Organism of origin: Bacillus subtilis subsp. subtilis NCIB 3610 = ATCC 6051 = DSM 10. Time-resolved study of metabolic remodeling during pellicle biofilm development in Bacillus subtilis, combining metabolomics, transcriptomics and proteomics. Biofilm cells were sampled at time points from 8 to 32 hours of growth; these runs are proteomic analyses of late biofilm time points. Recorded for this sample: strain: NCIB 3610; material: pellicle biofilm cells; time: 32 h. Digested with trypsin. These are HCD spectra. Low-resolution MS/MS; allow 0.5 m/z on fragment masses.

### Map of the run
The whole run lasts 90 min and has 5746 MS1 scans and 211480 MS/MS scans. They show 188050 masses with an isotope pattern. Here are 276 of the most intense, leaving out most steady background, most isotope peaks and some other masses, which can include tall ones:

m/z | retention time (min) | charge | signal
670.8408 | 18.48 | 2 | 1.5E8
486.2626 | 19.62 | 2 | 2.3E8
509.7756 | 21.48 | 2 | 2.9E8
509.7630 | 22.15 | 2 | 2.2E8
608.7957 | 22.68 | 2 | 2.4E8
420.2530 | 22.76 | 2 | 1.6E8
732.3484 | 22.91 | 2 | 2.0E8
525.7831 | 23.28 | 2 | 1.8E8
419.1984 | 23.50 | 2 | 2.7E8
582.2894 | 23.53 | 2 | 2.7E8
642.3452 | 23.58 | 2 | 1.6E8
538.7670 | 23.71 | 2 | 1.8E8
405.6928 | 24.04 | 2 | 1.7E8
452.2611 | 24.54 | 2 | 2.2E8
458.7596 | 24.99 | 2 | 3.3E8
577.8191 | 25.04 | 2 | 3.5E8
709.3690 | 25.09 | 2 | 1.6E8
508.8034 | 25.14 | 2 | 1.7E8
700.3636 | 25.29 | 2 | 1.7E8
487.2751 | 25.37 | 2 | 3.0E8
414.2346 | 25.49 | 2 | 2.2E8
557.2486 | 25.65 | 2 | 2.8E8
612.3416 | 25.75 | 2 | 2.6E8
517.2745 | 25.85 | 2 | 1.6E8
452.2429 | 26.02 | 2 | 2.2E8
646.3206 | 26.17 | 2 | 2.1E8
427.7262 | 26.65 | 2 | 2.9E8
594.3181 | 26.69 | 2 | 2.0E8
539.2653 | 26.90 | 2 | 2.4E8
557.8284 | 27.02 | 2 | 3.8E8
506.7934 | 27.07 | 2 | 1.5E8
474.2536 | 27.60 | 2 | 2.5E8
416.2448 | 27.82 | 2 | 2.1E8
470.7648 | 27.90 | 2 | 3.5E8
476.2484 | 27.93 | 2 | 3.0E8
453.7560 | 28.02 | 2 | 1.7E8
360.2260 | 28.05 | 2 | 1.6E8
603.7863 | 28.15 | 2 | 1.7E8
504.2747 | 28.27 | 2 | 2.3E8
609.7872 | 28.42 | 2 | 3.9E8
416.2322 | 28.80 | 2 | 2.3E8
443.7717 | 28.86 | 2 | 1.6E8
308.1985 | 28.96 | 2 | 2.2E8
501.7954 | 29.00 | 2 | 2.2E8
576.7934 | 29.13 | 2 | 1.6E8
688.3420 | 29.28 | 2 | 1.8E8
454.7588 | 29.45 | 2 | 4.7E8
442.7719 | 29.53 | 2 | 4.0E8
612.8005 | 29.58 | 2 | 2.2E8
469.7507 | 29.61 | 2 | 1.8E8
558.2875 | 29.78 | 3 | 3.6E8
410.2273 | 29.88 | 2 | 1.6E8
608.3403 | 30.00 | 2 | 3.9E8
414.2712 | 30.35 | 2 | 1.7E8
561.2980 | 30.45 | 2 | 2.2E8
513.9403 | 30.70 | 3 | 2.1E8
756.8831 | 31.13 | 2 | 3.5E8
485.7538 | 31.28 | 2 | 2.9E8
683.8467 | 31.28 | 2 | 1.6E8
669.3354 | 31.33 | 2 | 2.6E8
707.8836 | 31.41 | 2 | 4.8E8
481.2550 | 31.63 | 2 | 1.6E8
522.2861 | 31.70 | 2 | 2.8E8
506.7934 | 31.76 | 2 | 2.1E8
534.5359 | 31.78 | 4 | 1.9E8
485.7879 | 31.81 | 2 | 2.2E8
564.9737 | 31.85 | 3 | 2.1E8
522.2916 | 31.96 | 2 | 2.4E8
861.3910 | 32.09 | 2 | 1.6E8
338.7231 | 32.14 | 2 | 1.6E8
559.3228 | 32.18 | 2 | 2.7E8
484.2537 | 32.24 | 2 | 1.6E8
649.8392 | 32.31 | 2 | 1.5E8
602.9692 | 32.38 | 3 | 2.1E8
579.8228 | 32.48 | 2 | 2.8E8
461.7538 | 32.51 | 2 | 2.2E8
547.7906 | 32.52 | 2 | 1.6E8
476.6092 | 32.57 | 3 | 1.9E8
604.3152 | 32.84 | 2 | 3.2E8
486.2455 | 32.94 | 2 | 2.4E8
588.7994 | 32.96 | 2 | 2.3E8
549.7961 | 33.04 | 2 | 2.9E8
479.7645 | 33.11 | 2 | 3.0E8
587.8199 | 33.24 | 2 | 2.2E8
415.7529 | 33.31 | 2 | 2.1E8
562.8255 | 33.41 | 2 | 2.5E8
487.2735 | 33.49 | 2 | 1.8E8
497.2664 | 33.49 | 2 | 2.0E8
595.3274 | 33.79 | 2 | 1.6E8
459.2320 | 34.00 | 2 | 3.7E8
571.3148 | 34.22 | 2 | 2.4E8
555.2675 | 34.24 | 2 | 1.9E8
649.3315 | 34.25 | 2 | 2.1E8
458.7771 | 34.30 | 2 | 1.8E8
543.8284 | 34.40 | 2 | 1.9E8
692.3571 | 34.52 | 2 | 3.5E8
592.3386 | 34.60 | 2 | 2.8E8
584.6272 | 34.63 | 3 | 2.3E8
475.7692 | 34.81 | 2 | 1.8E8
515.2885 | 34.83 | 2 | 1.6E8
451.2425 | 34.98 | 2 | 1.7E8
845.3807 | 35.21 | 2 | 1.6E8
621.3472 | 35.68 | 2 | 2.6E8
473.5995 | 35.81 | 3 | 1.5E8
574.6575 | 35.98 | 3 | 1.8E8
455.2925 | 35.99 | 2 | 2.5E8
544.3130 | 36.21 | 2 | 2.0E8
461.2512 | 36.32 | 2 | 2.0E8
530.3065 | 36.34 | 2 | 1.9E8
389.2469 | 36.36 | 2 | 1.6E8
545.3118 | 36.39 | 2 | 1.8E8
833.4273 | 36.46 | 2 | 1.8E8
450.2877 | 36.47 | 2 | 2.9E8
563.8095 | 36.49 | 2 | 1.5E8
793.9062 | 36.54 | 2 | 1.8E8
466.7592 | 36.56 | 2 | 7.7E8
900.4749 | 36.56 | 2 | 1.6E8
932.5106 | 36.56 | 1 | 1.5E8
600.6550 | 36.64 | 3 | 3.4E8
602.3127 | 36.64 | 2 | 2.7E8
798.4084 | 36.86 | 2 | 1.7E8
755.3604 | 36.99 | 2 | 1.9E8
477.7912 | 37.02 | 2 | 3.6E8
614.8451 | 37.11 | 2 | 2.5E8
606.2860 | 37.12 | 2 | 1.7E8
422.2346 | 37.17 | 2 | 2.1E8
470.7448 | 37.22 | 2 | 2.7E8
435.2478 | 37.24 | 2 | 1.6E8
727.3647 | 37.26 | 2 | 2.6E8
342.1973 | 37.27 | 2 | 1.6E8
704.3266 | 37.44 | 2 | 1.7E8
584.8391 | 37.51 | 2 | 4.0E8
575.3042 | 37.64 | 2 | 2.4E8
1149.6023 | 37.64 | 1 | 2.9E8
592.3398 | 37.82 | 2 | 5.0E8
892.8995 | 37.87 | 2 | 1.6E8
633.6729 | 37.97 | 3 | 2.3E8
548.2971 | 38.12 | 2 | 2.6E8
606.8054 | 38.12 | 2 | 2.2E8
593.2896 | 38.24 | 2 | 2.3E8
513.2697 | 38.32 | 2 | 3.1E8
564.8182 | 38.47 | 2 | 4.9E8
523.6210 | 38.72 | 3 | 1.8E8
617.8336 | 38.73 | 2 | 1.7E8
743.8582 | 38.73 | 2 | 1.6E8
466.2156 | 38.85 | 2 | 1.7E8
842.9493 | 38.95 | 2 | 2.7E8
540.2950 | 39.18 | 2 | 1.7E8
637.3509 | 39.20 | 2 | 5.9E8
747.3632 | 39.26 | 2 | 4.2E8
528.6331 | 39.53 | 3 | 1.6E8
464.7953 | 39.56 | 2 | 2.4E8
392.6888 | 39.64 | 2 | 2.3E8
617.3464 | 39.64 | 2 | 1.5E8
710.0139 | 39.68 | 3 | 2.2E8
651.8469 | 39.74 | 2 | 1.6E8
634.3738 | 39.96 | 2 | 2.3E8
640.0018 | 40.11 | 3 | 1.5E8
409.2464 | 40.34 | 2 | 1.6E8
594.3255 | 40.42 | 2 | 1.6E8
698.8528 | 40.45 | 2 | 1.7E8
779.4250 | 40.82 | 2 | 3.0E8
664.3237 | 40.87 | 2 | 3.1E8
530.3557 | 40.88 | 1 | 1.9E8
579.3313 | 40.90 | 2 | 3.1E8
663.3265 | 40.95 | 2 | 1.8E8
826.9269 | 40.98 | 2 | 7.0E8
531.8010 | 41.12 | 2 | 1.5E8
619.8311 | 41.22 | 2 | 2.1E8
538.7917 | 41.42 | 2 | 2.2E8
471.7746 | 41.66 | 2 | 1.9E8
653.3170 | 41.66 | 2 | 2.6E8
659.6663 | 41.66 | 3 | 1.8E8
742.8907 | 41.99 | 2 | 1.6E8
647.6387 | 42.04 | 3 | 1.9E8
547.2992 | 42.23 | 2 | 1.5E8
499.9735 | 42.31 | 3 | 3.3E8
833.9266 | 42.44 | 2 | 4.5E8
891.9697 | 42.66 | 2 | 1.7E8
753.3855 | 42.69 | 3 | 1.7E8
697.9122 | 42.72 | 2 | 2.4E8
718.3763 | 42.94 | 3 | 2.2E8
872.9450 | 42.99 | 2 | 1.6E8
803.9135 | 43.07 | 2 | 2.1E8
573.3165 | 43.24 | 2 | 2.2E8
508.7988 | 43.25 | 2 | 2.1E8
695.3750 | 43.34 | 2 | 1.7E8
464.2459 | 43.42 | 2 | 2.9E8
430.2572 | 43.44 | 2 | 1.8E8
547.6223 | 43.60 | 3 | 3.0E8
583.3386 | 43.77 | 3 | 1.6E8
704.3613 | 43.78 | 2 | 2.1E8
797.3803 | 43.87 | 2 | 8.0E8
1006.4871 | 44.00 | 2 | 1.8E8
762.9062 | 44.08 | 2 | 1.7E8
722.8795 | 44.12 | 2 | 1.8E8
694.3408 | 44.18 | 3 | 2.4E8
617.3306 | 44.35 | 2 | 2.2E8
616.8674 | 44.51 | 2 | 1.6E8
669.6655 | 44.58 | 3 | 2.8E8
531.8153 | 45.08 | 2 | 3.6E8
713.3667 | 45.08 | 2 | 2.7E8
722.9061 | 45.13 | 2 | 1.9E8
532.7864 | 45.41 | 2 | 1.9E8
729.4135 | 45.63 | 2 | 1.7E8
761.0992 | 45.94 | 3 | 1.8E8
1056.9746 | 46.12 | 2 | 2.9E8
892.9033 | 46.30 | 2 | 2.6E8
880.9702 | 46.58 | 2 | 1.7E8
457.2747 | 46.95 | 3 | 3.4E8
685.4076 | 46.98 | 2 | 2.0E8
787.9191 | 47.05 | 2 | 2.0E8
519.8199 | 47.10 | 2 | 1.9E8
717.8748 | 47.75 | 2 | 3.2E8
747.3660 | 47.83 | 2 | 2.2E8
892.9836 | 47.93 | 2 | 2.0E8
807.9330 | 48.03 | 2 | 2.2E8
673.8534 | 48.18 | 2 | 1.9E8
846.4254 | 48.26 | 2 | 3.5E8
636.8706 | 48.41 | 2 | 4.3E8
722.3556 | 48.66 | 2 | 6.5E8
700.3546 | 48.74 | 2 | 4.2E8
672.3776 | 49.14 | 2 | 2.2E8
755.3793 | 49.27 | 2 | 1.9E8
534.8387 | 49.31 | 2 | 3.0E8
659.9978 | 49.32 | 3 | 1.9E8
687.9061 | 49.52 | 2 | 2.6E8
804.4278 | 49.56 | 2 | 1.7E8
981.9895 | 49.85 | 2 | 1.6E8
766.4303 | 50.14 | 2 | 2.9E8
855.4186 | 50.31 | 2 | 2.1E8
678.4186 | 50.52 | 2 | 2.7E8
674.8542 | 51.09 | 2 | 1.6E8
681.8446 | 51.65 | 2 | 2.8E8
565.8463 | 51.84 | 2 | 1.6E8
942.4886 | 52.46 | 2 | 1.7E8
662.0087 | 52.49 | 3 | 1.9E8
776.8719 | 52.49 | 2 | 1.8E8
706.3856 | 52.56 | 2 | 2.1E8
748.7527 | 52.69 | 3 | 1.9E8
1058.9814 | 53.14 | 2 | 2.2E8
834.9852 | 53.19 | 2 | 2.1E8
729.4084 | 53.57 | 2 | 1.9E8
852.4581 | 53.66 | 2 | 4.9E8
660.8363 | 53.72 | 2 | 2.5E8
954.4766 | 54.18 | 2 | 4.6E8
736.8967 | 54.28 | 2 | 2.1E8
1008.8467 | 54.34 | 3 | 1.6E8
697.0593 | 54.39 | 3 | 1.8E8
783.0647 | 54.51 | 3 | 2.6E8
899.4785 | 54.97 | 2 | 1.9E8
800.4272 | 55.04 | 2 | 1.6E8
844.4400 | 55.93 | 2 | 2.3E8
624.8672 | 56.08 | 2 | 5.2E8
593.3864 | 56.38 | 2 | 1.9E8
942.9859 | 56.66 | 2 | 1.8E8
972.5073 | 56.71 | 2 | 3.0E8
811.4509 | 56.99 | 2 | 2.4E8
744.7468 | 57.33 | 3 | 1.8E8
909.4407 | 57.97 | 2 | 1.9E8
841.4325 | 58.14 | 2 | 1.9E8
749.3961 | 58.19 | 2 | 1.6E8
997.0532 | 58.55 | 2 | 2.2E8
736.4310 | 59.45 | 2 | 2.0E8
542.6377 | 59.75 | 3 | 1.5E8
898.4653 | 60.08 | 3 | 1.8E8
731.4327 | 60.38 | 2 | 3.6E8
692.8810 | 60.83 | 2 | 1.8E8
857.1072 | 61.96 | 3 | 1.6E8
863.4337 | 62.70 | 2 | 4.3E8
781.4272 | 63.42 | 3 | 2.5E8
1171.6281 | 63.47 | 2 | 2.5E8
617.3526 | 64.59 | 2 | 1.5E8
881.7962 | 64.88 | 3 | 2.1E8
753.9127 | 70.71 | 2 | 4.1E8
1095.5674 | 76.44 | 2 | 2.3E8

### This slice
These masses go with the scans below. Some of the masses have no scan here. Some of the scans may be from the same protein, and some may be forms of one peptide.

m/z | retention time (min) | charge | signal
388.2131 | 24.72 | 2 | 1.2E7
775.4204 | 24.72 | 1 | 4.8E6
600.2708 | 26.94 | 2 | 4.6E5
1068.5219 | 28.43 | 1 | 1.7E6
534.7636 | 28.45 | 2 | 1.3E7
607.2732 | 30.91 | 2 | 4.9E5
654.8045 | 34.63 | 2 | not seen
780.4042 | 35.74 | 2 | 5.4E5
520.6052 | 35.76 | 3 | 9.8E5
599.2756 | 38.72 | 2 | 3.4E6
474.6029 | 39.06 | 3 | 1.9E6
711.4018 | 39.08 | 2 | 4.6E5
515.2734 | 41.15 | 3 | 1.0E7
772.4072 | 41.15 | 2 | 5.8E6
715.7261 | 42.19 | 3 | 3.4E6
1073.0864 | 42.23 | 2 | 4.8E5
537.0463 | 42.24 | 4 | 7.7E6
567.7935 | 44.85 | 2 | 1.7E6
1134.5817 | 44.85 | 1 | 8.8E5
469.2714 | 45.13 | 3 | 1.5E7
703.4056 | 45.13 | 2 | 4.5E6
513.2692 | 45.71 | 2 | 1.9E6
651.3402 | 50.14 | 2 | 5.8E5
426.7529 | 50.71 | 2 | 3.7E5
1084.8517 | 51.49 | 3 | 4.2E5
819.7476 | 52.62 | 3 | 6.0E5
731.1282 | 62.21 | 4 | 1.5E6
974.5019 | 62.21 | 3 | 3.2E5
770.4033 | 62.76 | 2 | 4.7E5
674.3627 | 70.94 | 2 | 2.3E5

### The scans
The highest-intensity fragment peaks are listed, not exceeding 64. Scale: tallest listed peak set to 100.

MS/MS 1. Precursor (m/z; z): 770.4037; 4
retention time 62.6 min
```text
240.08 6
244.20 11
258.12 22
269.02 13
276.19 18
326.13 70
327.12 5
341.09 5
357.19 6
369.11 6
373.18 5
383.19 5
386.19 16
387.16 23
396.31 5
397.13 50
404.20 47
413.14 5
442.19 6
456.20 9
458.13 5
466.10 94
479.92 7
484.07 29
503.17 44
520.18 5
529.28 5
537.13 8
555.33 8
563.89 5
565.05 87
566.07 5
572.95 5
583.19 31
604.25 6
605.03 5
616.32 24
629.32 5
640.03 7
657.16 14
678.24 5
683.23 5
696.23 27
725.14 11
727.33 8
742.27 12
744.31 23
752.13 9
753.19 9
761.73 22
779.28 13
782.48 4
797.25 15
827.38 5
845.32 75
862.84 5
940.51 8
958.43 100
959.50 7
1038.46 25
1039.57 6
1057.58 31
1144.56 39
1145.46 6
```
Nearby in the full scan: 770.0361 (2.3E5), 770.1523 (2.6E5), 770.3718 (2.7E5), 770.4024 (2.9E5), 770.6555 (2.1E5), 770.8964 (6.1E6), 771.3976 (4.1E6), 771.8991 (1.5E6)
Call: KEKQLHYLVAINTDFITPLYDGDQTR, 0.70
Fragment assignments: 404.20 is y3+, 583.19 is y10++, 387.16 is y3-NH3+, 258.12 is b2+ or y2-H2O+, 276.19 is y2+, 386.19 is b3+, 640.03 is y11++, 240.08 is b2-H2O+, 369.11 is b3-NH3+, 827.38 is b14++

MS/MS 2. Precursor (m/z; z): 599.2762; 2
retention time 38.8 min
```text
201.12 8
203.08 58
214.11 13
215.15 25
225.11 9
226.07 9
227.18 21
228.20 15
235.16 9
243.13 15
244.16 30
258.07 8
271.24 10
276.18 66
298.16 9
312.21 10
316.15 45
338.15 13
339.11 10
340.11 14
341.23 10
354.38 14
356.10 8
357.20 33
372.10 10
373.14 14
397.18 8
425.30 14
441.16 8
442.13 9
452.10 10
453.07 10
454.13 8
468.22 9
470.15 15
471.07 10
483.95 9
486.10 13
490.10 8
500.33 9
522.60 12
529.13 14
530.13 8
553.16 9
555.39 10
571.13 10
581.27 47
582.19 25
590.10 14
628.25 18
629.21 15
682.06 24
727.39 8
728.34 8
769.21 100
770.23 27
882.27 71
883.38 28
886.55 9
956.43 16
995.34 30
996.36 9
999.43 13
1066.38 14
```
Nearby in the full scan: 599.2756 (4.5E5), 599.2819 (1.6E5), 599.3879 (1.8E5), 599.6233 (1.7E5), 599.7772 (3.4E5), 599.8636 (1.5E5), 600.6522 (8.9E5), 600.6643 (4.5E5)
Call: MAILSC(cam)MDTR, 0.99
Fragment assignments: 769.21 is y6+, 882.27 is y7+, 276.18 is y2+, 203.08 is b2+, 316.15 is b3+, 995.34 is y8+, 883.38 is y7+ 13C, 770.23 is y6+ 13C, 682.06 is y5+, 1066.38 is y9+, 590.10 is prec-H2O++, 373.14 is y3-H2O+, 996.36 is y8+ 13C, 298.16 is b3-H2O+, 258.07 is y2-H2O+

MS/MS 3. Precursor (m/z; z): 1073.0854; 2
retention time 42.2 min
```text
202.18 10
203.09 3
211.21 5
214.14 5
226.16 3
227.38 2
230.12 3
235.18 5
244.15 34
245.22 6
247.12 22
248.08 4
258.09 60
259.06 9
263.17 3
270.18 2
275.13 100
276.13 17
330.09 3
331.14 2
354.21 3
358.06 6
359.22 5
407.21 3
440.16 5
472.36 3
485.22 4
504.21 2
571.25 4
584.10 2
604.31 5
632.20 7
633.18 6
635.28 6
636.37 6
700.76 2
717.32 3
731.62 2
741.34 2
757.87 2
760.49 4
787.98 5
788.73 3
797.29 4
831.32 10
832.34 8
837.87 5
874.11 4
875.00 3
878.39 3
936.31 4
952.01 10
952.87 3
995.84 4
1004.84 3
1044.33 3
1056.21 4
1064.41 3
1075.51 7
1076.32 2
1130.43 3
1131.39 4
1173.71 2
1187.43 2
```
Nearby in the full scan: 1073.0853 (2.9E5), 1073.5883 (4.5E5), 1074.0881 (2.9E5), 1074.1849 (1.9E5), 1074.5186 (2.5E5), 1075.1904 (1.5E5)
Call: HHPLFPENVPVHGLVIDPK, 0.99
Fragment assignments: 275.13 is b2+, 244.15 is y2+, 247.12 is a2+, 831.32 is y15++, 632.20 is b5+, 604.31 is a5+, 571.25 is y5+, 485.22 is b4+, 354.21 is b3-H2O+, 472.36 is y4+, 226.16 is y2-H2O+, 1173.71 is y11+, 741.34 is y7+

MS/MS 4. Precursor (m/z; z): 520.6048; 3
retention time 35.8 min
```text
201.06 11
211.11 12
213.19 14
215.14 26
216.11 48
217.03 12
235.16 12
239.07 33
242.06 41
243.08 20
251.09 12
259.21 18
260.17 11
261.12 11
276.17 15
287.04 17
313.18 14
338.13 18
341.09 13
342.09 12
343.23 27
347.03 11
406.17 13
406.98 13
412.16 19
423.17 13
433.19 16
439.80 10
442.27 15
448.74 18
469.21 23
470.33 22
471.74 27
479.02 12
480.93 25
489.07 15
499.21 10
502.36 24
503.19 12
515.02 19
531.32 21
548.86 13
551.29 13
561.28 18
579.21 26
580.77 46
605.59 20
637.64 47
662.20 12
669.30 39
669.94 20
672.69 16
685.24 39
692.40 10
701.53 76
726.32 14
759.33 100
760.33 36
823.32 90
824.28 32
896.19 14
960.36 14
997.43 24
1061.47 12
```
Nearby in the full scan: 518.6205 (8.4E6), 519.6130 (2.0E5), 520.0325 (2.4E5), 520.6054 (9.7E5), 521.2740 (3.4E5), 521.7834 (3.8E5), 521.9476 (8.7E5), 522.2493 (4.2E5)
Call: SAGALVTHPFGSIM(ox)R, 0.99
Fragment assignments: 823.32 is y7+, 701.53 is y13++, 216.11 is b3+, 637.64 is y11++, 580.77 is y10++, 824.28 is y7+ 13C, 579.21 is y5+, 480.93 is y8++, 531.32 is y9++, 412.16 is y7++, 561.28 is y5-H2O+, 287.04 is b4+, 672.69 is y12++, 726.32 is y6+, 960.36 is y8+, 1061.47 is y9+, 499.21 is b6+

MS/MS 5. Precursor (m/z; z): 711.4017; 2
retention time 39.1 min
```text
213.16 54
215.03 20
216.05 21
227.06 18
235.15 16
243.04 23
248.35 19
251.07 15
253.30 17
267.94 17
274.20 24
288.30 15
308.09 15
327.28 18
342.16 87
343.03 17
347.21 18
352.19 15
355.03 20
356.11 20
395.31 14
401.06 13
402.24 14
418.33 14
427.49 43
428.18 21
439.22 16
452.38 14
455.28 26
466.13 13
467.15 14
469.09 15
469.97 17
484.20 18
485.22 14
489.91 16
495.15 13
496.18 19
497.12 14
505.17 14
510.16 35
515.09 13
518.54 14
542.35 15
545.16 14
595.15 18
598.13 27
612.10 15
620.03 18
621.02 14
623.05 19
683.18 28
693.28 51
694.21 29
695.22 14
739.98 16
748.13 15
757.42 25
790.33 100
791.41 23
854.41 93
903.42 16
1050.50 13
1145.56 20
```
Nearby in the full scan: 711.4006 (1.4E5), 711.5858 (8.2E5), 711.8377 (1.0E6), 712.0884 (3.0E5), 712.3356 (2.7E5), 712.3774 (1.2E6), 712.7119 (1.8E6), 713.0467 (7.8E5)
Call: LVELLPHAM(ox)NLR, 0.99
Fragment assignments: 854.41 is y7+, 342.16 is b3+, 213.16 is b2+, 427.49 is y7++, 455.28 is b4+, 757.42 is y6+, 288.30 is y2+, 402.24 is y3+

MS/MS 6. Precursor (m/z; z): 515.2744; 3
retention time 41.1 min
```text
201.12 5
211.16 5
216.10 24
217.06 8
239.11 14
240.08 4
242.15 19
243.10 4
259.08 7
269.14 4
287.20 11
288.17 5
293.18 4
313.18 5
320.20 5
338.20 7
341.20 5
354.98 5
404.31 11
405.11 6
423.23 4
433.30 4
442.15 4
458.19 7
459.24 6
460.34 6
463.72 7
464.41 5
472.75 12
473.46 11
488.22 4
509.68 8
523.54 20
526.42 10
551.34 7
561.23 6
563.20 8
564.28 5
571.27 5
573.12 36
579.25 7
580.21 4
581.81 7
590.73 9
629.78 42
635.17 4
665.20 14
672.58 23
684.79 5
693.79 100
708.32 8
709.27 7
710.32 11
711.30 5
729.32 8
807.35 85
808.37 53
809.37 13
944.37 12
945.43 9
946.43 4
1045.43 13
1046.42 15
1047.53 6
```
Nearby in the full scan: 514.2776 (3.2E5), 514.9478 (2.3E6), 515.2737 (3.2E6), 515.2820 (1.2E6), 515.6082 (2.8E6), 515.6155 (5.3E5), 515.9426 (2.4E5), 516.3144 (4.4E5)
Against scan 4, this peptide measures about 15.99 Da lighter. The peaks in common include that scan's b3+ and b4+. Moved by the same mass, divided by the ion's charge: that scan's y6+ to 710.32, y7+ to 807.35, y7++ to 404.31, y8+ to 944.37, y8++ to 472.75.
Call: SAGALVTHPFGSIMR, 0.99
Fragment assignments: 693.79 is y13++, 807.35 is y7+, 808.37 is y7+ 13C, 629.78 is y11++, 573.12 is y10++, 216.10 is b3+, 523.54 is y9++, 665.20 is y12++, 1045.43 is y9+, 944.37 is y8+, 472.75 is y8++, 404.31 is y7++, 287.20 is b4+, 710.32 is y6+, 945.43 is y8+ 13C, 711.30 is y6+ 13C, 269.14 is b4-H2O+, 488.22 is y4-H2O+

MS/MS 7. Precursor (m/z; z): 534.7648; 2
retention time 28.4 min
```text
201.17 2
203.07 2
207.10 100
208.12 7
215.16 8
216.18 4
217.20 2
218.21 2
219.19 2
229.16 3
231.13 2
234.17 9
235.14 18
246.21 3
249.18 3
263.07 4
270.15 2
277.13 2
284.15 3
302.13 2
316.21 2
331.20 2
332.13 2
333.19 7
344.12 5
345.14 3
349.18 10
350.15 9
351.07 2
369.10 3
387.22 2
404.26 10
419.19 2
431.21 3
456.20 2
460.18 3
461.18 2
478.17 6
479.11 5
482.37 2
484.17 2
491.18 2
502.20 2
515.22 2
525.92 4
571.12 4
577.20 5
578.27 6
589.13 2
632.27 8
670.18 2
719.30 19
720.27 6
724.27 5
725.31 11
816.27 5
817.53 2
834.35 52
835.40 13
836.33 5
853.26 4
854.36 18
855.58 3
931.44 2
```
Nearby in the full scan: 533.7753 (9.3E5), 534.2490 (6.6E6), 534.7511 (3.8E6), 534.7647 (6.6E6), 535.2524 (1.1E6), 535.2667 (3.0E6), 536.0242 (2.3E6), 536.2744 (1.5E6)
Call: SFDSVEASVK, 0.98
Fragment assignments: 207.10 is a2+, 834.35 is y8+, 719.30 is y7+, 235.14 is b2+, 835.40 is y8+ 13C, 404.26 is y4+, 350.15 is b3+, 632.27 is y6+, 333.19 is y3+, 720.27 is y7+ 13C, 246.21 is y2+, 229.16 is y2-NH3+, 387.22 is y4-NH3+, 419.19 is b4-H2O+, 332.13 is b3-H2O+, 316.21 is y3-NH3+, 515.22 is y5-H2O+, 351.07 is b3+ 13C

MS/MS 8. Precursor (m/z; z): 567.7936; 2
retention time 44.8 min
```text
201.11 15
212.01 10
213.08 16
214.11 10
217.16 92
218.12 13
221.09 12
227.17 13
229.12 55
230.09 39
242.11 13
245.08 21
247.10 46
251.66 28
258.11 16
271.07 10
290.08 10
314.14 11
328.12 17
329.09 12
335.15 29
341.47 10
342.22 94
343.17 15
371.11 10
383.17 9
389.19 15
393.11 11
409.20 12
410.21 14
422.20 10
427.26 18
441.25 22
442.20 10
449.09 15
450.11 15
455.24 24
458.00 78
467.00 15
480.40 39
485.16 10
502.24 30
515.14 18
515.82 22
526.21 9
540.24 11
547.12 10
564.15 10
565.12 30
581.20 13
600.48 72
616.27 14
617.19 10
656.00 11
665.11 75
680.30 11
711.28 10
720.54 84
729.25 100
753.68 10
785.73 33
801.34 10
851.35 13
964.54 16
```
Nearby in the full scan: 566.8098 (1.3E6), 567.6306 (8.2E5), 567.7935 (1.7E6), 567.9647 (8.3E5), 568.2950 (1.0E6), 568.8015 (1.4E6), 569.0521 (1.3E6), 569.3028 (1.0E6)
Call: LDLIVNGYNN, 0.99
Fragment assignments: 342.22 is b3+, 229.12 is b2+, 247.10 is y2+, 455.24 is b4+, 427.26 is a4+, 449.09 is y4-H2O+, 467.00 is y4+, 201.11 is a2+, 410.21 is y3+, 581.20 is y5+, 680.30 is y6+, 314.14 is a3+, 393.11 is y3-NH3+

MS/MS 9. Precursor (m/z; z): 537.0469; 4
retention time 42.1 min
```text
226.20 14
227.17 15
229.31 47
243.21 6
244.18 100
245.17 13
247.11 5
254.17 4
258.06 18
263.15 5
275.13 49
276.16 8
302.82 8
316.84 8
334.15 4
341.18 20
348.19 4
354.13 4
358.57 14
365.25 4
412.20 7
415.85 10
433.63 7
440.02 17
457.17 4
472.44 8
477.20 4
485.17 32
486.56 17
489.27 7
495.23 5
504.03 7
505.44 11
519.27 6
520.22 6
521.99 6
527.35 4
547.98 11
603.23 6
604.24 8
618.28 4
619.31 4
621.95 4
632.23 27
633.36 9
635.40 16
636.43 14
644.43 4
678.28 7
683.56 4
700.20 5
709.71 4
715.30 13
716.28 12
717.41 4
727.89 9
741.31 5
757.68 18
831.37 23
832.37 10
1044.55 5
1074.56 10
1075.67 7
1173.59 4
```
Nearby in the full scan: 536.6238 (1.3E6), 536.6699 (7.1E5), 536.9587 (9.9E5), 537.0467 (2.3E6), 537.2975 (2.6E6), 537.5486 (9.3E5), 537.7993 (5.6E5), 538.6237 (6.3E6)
Same neutral mass as scan 3, in a different charge state and at about the same time. Recurring here: scan 3's b2+, b4+, b5+, y2+, y7+, y11+ and y15++.
Call: HHPLFPENVPVHGLVIDPK, 0.99
Fragment assignments: 244.18 is y2+, 275.13 is b2+, 485.17 is b4+, 632.23 is b5+, 831.37 is y15++, 341.18 is y3-H2O+, 258.06 is b2-NH3+, 757.68 is y14++, 486.56 is b8++, 635.40 is y12-H2O++, 227.17 is y2-NH3+, 505.44 is y14+++, 1074.56 is y10+, 633.36 is b5+ 13C, 316.84 is b5++, 604.24 is a5+, 1075.67 is y10+ 13C, 489.27 is y9++, 243.21 is b4++, 741.31 is y7+, 247.11 is a2+, 354.13 is b3-H2O+, 644.43 is y12++, 527.35 is b9-H2O++, 457.17 is a4+, 1173.59 is y11+, 365.25 is b6++

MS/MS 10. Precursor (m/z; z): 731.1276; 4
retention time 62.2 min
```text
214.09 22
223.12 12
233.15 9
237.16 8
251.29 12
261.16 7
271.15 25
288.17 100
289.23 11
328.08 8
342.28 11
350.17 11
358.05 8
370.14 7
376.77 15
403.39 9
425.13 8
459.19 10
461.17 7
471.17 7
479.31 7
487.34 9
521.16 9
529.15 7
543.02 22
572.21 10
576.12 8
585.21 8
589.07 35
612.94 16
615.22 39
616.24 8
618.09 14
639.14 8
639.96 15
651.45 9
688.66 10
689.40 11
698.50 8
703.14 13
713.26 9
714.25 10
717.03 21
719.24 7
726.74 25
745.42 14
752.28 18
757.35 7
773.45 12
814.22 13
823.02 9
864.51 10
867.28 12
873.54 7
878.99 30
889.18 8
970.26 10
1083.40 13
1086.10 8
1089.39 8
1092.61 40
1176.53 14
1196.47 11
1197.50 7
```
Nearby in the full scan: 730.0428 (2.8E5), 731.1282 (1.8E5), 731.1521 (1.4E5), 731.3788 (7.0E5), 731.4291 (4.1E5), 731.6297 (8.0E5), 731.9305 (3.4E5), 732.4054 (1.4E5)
Call: MTDQHLEDLIVHIVTPLVDHPDDIR, 0.99
Fragment assignments: 288.17 is y2+, 615.22 is y5+, 589.07 is y10++, 878.99 is b23+++, 717.03 is b12++, 752.28 is y6+, 376.77 is y6++, 1176.53 is y10+, 745.42 is y13++, 1083.40 is b9+, 773.45 is b13++, 867.28 is y7+, 1196.47 is b10+, 864.51 is b15-H2O++, 688.66 is y12++, 970.26 is b8+, 651.45 is y17+++, 233.15 is b2+, 823.02 is b14++, 576.12 is y15+++, 585.21 is a5+, 616.24 is y5+ 13C, 873.54 is b15++, 1197.50 is b10+ 13C

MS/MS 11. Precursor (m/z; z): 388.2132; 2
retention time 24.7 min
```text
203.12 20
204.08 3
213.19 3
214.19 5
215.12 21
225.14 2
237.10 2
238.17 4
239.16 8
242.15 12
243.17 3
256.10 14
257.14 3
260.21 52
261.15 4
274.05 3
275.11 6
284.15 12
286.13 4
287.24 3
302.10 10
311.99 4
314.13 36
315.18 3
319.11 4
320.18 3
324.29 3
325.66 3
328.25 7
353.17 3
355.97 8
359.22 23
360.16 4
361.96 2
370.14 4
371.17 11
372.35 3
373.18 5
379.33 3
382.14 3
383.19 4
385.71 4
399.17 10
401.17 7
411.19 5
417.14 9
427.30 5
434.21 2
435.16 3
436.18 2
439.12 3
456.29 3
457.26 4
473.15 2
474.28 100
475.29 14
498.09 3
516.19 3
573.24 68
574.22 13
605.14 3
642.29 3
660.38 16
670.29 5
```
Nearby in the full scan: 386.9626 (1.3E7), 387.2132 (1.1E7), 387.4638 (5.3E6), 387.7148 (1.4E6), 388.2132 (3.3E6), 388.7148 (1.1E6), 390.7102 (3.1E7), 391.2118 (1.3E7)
Call: DSVDVIK, 0.99
Fragment assignments: 474.28 is y4+, 573.24 is y5+, 260.21 is y2+, 359.22 is y3+, 203.12 is b2+, 660.38 is y6+, 475.29 is y4+ 13C, 574.22 is y5+ 13C, 284.15 is b3-H2O+, 242.15 is y2-H2O+, 399.17 is b4-H2O+, 302.10 is b3+, 417.14 is b4+, 457.26 is y4-NH3+, 360.16 is y3+ 13C, 456.29 is y4-H2O+, 516.19 is b5+

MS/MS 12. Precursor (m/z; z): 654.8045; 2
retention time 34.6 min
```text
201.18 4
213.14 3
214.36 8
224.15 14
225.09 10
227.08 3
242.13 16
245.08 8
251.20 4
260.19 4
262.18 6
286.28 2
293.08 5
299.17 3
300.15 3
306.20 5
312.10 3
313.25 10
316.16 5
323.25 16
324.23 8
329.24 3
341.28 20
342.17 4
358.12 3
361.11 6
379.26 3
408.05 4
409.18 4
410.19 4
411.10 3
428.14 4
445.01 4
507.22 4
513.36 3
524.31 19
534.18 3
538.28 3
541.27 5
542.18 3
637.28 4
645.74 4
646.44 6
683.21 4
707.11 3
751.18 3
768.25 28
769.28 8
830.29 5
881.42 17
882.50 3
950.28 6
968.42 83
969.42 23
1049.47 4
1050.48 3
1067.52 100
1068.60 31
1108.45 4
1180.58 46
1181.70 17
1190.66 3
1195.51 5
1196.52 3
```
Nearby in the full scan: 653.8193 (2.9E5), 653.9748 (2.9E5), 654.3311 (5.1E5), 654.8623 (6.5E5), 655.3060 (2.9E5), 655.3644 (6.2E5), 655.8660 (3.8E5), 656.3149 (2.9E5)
Call: LSDYYEEYVK, 0.80
Fragment assignments: 830.29 is y6+, 1195.51 is y9+, 316.16 is b3+, 1108.45 is y8+, 201.18 is b2+, 538.28 is y4+, 1196.52 is y9+ 13C

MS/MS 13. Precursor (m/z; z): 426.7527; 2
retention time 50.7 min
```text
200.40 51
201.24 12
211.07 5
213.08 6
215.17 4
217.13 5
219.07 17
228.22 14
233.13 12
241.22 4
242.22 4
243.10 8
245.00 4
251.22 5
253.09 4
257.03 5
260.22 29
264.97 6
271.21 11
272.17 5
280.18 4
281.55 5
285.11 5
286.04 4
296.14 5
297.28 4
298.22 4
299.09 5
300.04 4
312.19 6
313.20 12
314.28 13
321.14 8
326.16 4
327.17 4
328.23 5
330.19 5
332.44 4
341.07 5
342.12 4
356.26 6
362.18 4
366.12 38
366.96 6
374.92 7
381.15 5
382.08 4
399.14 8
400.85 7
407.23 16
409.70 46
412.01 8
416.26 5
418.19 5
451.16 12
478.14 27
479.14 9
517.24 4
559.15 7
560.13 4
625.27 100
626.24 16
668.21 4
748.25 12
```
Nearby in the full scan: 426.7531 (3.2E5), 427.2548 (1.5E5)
Call: NIFAFIK, 0.90
Fragment assignments: 625.27 is y5+, 260.22 is y2+, 478.14 is y4+, 407.23 is y3+, 626.24 is y5+ 13C, 228.22 is b2+, 313.20 is y5++, 479.14 is y4+ 13C, 243.10 is y2-NH3+, 211.07 is b2-NH3+

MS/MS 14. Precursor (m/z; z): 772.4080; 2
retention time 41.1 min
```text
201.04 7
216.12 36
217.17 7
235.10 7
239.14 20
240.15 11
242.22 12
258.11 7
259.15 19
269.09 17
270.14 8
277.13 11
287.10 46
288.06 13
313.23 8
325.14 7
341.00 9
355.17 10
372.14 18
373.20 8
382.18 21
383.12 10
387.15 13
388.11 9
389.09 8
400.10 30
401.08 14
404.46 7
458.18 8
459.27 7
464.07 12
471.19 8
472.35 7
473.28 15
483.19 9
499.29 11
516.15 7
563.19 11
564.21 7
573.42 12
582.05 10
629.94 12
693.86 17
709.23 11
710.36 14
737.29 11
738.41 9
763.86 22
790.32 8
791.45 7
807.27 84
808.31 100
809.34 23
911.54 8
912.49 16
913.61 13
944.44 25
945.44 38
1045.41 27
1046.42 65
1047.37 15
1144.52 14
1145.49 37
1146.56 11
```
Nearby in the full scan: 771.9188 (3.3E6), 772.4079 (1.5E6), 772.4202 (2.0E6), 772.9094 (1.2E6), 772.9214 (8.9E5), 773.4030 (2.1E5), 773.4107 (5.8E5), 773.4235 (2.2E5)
Same neutral mass as scan 6, in a different charge state and at about the same time. The peaks in common include that scan's b3+, b4+, y6+, y7+, y7++, y8+ and y9+.
Call: SAGALVTHPFGSIMR, 0.99
Fragment assignments: 807.27 is y7+, 287.10 is b4+, 216.12 is b3+, 400.10 is b5+, 1045.41 is y9+, 944.44 is y8+, 382.18 is b5-H2O+, 259.15 is a4+, 372.14 is a5+, 269.09 is b4-H2O+, 710.36 is y6+, 1144.52 is y10+, 563.19 is y5+, 499.29 is b6+, 737.29 is b8+, 790.32 is y7-NH3+, 471.19 is a6+, 404.46 is y7++

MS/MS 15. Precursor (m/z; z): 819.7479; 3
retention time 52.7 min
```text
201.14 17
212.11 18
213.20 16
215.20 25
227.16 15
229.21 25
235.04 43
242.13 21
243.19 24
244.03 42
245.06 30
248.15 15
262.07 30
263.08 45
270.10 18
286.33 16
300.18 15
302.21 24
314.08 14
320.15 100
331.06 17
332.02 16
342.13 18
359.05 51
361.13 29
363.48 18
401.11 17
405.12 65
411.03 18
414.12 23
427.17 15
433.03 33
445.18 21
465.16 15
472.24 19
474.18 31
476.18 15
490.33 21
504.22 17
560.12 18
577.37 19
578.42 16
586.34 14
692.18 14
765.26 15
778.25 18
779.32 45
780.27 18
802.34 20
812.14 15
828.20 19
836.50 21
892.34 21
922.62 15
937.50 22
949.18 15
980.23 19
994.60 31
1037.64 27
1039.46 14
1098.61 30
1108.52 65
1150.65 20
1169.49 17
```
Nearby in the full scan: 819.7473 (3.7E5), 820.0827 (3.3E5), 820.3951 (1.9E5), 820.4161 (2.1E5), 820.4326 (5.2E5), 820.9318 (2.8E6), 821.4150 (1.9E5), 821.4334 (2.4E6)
Call: EVHVGDTLAGIDPNFISSEITSR, 0.99
Fragment assignments: 779.32 is y7+, 262.07 is y2+, 1098.61 is b21++, 229.21 is b2+, 490.33 is b10++, 892.34 is y8+, 577.37 is y10++, 780.27 is y7+ 13C, 504.22 is b5-H2O+, 201.14 is a2+, 465.16 is b4+, 476.18 is y4+, 1039.46 is y9+, 692.18 is y6+

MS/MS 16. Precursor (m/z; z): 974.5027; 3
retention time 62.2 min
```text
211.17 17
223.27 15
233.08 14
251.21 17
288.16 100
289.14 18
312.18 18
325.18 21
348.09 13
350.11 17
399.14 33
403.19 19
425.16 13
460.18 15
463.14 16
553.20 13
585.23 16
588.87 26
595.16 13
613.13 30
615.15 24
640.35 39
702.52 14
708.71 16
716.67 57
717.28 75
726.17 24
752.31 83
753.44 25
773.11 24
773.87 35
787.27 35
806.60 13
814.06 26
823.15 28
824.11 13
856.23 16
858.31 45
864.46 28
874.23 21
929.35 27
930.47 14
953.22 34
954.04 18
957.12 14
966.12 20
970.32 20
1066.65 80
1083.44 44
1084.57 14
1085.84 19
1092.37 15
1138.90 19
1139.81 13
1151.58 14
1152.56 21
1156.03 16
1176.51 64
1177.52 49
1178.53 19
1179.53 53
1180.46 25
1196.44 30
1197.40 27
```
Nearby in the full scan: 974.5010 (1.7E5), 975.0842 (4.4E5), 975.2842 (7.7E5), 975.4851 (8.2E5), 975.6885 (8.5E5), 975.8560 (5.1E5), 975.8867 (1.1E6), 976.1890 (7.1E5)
The same neutral mass as scan 10, at another charge and at about the same time. Shared peaks include scan 10's b12++, b13++, b14++, y2+, y5+, y6+, y10+ and y10++.
Call: MTDQHLEDLIVHIVTPLVDHPDDIR, 0.99
Fragment assignments: 288.16 is y2+, 752.31 is y6+, 717.28 is b12++, 1176.51 is y10+, 1177.52 is y10+ 13C, 1083.44 is b9+, 773.87 is b13++, 613.13 is b5+, 1196.44 is b10+, 823.15 is b14++, 864.46 is b15-H2O++, 1197.40 is b10+ 13C, 588.87 is y10++, 814.06 is y14++ or b14-H2O++, 753.44 is y6+ 13C, 615.15 is y5+, 726.17 is b6+, 970.32 is b8+, 1085.84 is b19++, 403.19 is y3+, 585.23 is a5+, 1084.57 is b9+ 13C, 233.08 is b2+, 595.16 is b5-H2O+, 348.09 is b3+

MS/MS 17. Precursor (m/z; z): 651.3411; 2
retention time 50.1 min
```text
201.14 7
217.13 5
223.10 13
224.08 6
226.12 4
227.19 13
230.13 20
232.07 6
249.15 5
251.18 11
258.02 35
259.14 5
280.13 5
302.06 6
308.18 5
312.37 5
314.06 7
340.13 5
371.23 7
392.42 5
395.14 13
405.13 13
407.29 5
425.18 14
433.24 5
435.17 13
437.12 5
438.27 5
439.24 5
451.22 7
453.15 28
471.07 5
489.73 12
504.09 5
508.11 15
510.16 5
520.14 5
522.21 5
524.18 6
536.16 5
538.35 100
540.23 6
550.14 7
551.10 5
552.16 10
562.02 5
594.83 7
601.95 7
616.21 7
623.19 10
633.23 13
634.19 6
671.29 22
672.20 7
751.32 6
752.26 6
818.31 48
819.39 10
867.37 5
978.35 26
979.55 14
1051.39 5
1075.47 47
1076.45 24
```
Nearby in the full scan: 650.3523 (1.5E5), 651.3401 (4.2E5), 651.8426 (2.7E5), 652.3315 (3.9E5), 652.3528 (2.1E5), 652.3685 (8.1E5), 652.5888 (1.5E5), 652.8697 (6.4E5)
Call: LLPC(cam)FYIYGR, 0.99
Fragment assignments: 538.35 is y8++, 818.31 is y6+, 1075.47 is y8+, 978.35 is y7+, 1076.45 is y8+ 13C, 671.29 is y5+, 508.11 is y4+, 979.55 is y7+ 13C, 395.14 is y3+, 227.19 is b2+, 489.73 is y7++, 819.39 is y6+ 13C, 672.20 is y5+ 13C, 594.83 is y9++, 232.07 is y2+

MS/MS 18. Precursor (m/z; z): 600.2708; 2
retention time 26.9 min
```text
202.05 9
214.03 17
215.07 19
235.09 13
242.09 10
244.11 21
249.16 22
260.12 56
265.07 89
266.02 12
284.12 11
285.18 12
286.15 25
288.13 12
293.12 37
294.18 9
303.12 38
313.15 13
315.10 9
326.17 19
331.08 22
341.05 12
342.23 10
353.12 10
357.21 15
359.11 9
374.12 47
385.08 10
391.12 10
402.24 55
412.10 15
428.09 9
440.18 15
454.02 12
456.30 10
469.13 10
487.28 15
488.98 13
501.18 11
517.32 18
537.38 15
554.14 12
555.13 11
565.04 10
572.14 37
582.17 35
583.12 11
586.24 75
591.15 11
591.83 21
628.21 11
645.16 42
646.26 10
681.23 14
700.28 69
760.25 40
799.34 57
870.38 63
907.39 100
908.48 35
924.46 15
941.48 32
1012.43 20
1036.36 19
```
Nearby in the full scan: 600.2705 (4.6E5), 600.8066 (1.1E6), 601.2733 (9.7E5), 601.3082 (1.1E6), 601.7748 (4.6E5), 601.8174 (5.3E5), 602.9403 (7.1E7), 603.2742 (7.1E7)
Call: YEFDQDVQR, 0.99
Fragment assignments: 907.39 is y7+, 265.07 is a2+, 402.24 is y3+, 645.16 is y5+, 760.25 is y6+, 303.12 is y2+, 293.12 is b2+, 908.48 is y7+ 13C, 286.15 is y2-NH3+, 1036.36 is y8+, 517.32 is y4+, 440.18 is b3+, 412.10 is a3+, 285.18 is y2-H2O+, 591.15 is prec-H2O++, 646.26 is y5+ 13C

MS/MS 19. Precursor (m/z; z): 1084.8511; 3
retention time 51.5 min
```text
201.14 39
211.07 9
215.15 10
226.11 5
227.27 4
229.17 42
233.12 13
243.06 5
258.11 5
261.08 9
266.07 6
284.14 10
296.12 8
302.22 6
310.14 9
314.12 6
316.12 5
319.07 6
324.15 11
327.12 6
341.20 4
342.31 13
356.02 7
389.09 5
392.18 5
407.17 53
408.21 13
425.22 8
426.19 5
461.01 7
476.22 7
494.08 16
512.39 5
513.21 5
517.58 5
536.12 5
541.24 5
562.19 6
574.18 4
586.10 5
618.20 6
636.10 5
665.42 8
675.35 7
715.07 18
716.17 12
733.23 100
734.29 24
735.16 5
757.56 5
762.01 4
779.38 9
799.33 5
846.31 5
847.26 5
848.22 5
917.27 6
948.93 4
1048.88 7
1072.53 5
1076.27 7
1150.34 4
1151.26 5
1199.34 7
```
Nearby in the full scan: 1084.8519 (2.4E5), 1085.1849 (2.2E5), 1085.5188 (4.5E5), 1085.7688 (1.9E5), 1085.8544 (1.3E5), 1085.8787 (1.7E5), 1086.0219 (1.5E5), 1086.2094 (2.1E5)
Call: EVITSYPYFQENPSHVWEQAIPNDPYK as its M+1 isotope, 0.85
Fragment assignments: 733.23 is y6+, 407.17 is y3+, 229.17 is b2+, 201.14 is a2+, 734.29 is y6+ 13C, 408.21 is y3+ 13C, 342.31 is b3+, 324.15 is b3-H2O+, 310.14 is y2+, 211.07 is b2-H2O+, 425.22 is b4-H2O+, 314.12 is a3+, 618.20 is y5-H2O+, 846.31 is y7+

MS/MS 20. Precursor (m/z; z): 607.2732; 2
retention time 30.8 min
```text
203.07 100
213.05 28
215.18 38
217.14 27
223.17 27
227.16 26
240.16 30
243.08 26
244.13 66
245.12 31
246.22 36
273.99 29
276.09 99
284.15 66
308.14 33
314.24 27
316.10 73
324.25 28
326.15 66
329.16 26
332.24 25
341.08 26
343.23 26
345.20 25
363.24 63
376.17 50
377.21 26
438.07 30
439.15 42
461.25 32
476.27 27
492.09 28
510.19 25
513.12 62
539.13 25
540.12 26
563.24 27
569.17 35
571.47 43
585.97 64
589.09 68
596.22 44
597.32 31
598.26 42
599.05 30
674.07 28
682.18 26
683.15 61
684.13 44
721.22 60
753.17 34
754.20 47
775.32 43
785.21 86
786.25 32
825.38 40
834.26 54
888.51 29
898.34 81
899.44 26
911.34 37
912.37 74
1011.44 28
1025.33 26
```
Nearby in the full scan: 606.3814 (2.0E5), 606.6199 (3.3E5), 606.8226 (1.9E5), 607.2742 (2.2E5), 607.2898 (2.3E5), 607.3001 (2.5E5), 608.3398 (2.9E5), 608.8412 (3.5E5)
Relative to scan 2, this peptide measures about 15.99 Da heavier. The peaks in common include that scan's b2+, b3+ and y2+. Shifted by that mass: scan 2's y6+ to 785.21, y7+ to 898.34, y8+ to 1011.44.
Call: MAILSC(cam)M(ox)DTR, 0.90
Fragment assignments: 203.07 is b2+, 276.09 is y2+, 785.21 is y6+, 898.34 is y7+, 316.10 is b3+, 598.26 is prec-H2O++, 786.25 is y6+ 13C, 1011.44 is y8+, 899.44 is y7+ 13C

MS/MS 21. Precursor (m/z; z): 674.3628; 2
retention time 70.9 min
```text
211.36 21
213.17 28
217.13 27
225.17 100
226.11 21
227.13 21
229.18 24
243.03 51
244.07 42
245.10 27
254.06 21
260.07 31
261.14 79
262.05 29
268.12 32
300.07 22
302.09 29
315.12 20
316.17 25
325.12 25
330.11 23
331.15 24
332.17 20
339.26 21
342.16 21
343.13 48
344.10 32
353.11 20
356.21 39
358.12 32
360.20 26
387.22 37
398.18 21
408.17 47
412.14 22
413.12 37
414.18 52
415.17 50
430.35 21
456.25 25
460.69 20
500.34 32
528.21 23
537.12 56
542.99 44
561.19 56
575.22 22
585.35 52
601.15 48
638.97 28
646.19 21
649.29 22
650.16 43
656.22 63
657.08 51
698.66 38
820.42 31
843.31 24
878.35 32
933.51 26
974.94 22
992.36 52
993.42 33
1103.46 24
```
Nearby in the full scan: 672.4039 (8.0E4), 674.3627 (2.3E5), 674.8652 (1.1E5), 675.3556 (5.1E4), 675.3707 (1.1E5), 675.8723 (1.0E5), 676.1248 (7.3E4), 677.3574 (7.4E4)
Call: (ac)-SLLNDILEFNK, 0.99
Fragment assignments: 261.14 is y2+, 537.12 is y4+, 992.36 is y8+, 585.35 is b5+, 243.03 is b2+, 408.17 is y3+, 650.16 is y5+, 356.21 is b3+, 993.42 is y8+ 13C, 878.35 is y7+

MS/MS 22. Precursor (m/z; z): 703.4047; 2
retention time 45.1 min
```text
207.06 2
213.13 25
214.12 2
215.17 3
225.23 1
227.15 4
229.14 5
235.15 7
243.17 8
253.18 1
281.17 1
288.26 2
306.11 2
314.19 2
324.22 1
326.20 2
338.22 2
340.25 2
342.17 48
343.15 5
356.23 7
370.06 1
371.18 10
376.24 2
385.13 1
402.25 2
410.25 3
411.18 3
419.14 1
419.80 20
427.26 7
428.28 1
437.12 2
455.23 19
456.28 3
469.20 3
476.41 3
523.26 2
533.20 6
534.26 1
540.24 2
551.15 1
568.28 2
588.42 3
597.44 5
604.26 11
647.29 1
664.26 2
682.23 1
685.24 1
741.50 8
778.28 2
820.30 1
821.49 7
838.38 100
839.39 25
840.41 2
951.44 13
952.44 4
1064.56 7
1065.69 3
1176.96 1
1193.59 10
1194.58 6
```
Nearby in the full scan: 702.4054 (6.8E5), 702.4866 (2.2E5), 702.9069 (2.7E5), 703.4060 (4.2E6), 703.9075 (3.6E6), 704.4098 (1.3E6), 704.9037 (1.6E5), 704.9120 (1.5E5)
Compared with scan 5, the neutral mass is about 15.99 Da lighter. Shared peaks include that scan's b2+, b3+, b4+ and y3+. Shifted by that mass, divided by the ion's charge: scan 5's y7+ to 838.38, y7++ to 419.80.
Call: LVELLPHAMNLR, 0.99
Fragment assignments: 838.38 is y7+, 342.17 is b3+, 213.13 is b2+, 839.39 is y7+ 13C, 419.80 is y7++, 455.23 is b4+, 951.44 is y8+, 604.26 is y5+, 1193.59 is y10+, 371.18 is y6++, 427.26 is a4+, 1064.56 is y9+, 533.20 is y4+, 1194.58 is y10+ 13C, 597.44 is y10++, 952.44 is y8+ 13C, 476.41 is y8++, 456.28 is b4+ 13C, 1065.69 is y9+ 13C, 568.28 is b5+, 540.24 is a5+, 402.25 is y3+, 534.26 is y4+ 13C

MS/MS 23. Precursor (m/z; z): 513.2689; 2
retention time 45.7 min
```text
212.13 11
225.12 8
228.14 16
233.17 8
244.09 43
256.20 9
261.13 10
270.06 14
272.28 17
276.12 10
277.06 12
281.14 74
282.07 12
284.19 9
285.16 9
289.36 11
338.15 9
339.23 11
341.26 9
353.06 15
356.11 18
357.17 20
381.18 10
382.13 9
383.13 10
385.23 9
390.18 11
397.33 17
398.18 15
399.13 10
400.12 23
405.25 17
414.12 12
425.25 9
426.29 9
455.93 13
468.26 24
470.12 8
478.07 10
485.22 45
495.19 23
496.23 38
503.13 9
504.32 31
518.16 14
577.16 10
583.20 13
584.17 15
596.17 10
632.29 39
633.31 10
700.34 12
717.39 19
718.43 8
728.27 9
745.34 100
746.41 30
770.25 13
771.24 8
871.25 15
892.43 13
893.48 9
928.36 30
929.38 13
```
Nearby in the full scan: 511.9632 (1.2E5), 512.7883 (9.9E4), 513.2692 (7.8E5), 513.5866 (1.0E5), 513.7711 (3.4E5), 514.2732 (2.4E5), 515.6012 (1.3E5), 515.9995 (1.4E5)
Call: KVQFEIFD, 0.98
Fragment assignments: 745.34 is b6+, 281.14 is y2+, 485.22 is b4-H2O+, 632.29 is b5+, 504.32 is prec-H2O++, 746.41 is b6+ 13C, 356.11 is b3+, 228.14 is b2+, 892.43 is b7+, 339.23 is b3-NH3+, 633.31 is b5+ 13C, 338.15 is b3-H2O+, 893.48 is b7+ 13C

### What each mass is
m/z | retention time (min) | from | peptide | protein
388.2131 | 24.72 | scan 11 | DSVDVIK | ytiB
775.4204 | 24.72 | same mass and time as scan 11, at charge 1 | DSVDVIK | ytiB
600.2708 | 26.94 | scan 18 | YEFDQDVQR | rocB
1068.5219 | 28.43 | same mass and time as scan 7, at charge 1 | SFDSVEASVK | ytiB
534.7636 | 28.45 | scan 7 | SFDSVEASVK | ytiB
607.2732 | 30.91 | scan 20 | MAILSC(cam)M(ox)DTR | ytiB
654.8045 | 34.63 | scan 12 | LSDYYEEYVK (uncertain) | rocB, if the peptide is right
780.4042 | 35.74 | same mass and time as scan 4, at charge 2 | SAGALVTHPFGSIM(ox)R | ytiB
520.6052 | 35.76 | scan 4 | SAGALVTHPFGSIM(ox)R | ytiB
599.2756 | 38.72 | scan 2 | MAILSC(cam)MDTR | ytiB
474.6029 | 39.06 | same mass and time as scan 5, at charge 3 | LVELLPHAM(ox)NLR | ytiB
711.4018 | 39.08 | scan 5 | LVELLPHAM(ox)NLR | ytiB
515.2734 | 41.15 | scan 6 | SAGALVTHPFGSIMR | ytiB
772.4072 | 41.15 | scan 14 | SAGALVTHPFGSIMR | ytiB
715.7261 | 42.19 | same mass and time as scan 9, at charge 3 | HHPLFPENVPVHGLVIDPK | ytiB
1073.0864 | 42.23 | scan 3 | HHPLFPENVPVHGLVIDPK | ytiB
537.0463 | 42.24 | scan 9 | HHPLFPENVPVHGLVIDPK | ytiB
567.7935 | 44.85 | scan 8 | LDLIVNGYNN | ytiB
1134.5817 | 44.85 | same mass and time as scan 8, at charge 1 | LDLIVNGYNN | ytiB
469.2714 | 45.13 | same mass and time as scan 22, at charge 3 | LVELLPHAMNLR | ytiB
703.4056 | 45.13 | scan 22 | LVELLPHAMNLR | ytiB
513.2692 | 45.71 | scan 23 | KVQFEIFD | khpA
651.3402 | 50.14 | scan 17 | LLPC(cam)FYIYGR | rocB
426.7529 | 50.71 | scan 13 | NIFAFIK | rocB
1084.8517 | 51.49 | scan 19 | EVITSYPYFQENPSHVWEQAIPNDPYK as its M+1 isotope | rocB
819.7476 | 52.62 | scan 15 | EVHVGDTLAGIDPNFISSEITSR | rocB
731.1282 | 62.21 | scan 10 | MTDQHLEDLIVHIVTPLVDHPDDIR | khpA
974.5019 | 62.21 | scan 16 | MTDQHLEDLIVHIVTPLVDHPDDIR | khpA
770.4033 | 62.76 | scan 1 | KEKQLHYLVAINTDFITPLYDGDQTR (uncertain) | a variant or close relative of rocB, if the peptide is right
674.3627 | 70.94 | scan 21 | (ac)-SLLNDILEFNK | ytiB

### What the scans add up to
- Scans 2, 3, 4, 5, 6, 7, 8, 9, 11, 14, 20, 21 and 22: 8 peptides of Putative carbonic anhydrase YtiB (ytiB, O34872). These scans cover residues 2-12, 33-54, 63-77, 139-174 and 178-187 of its 187 residues.
- Scans 10, 16 and 23: 2 peptides of RNA-binding protein KhpA (khpA, O31738). These scans cover residues 1-25 and 74-81 of its 81 residues.
- Scans 13, 15, 17, 18 and 19: 5 peptides of Protein RocB (rocB, P39635). These scans cover residues 43-69, 72-78, 121-129 and 232-264 of its 566 residues. Scans 1 and 12 may belong here too.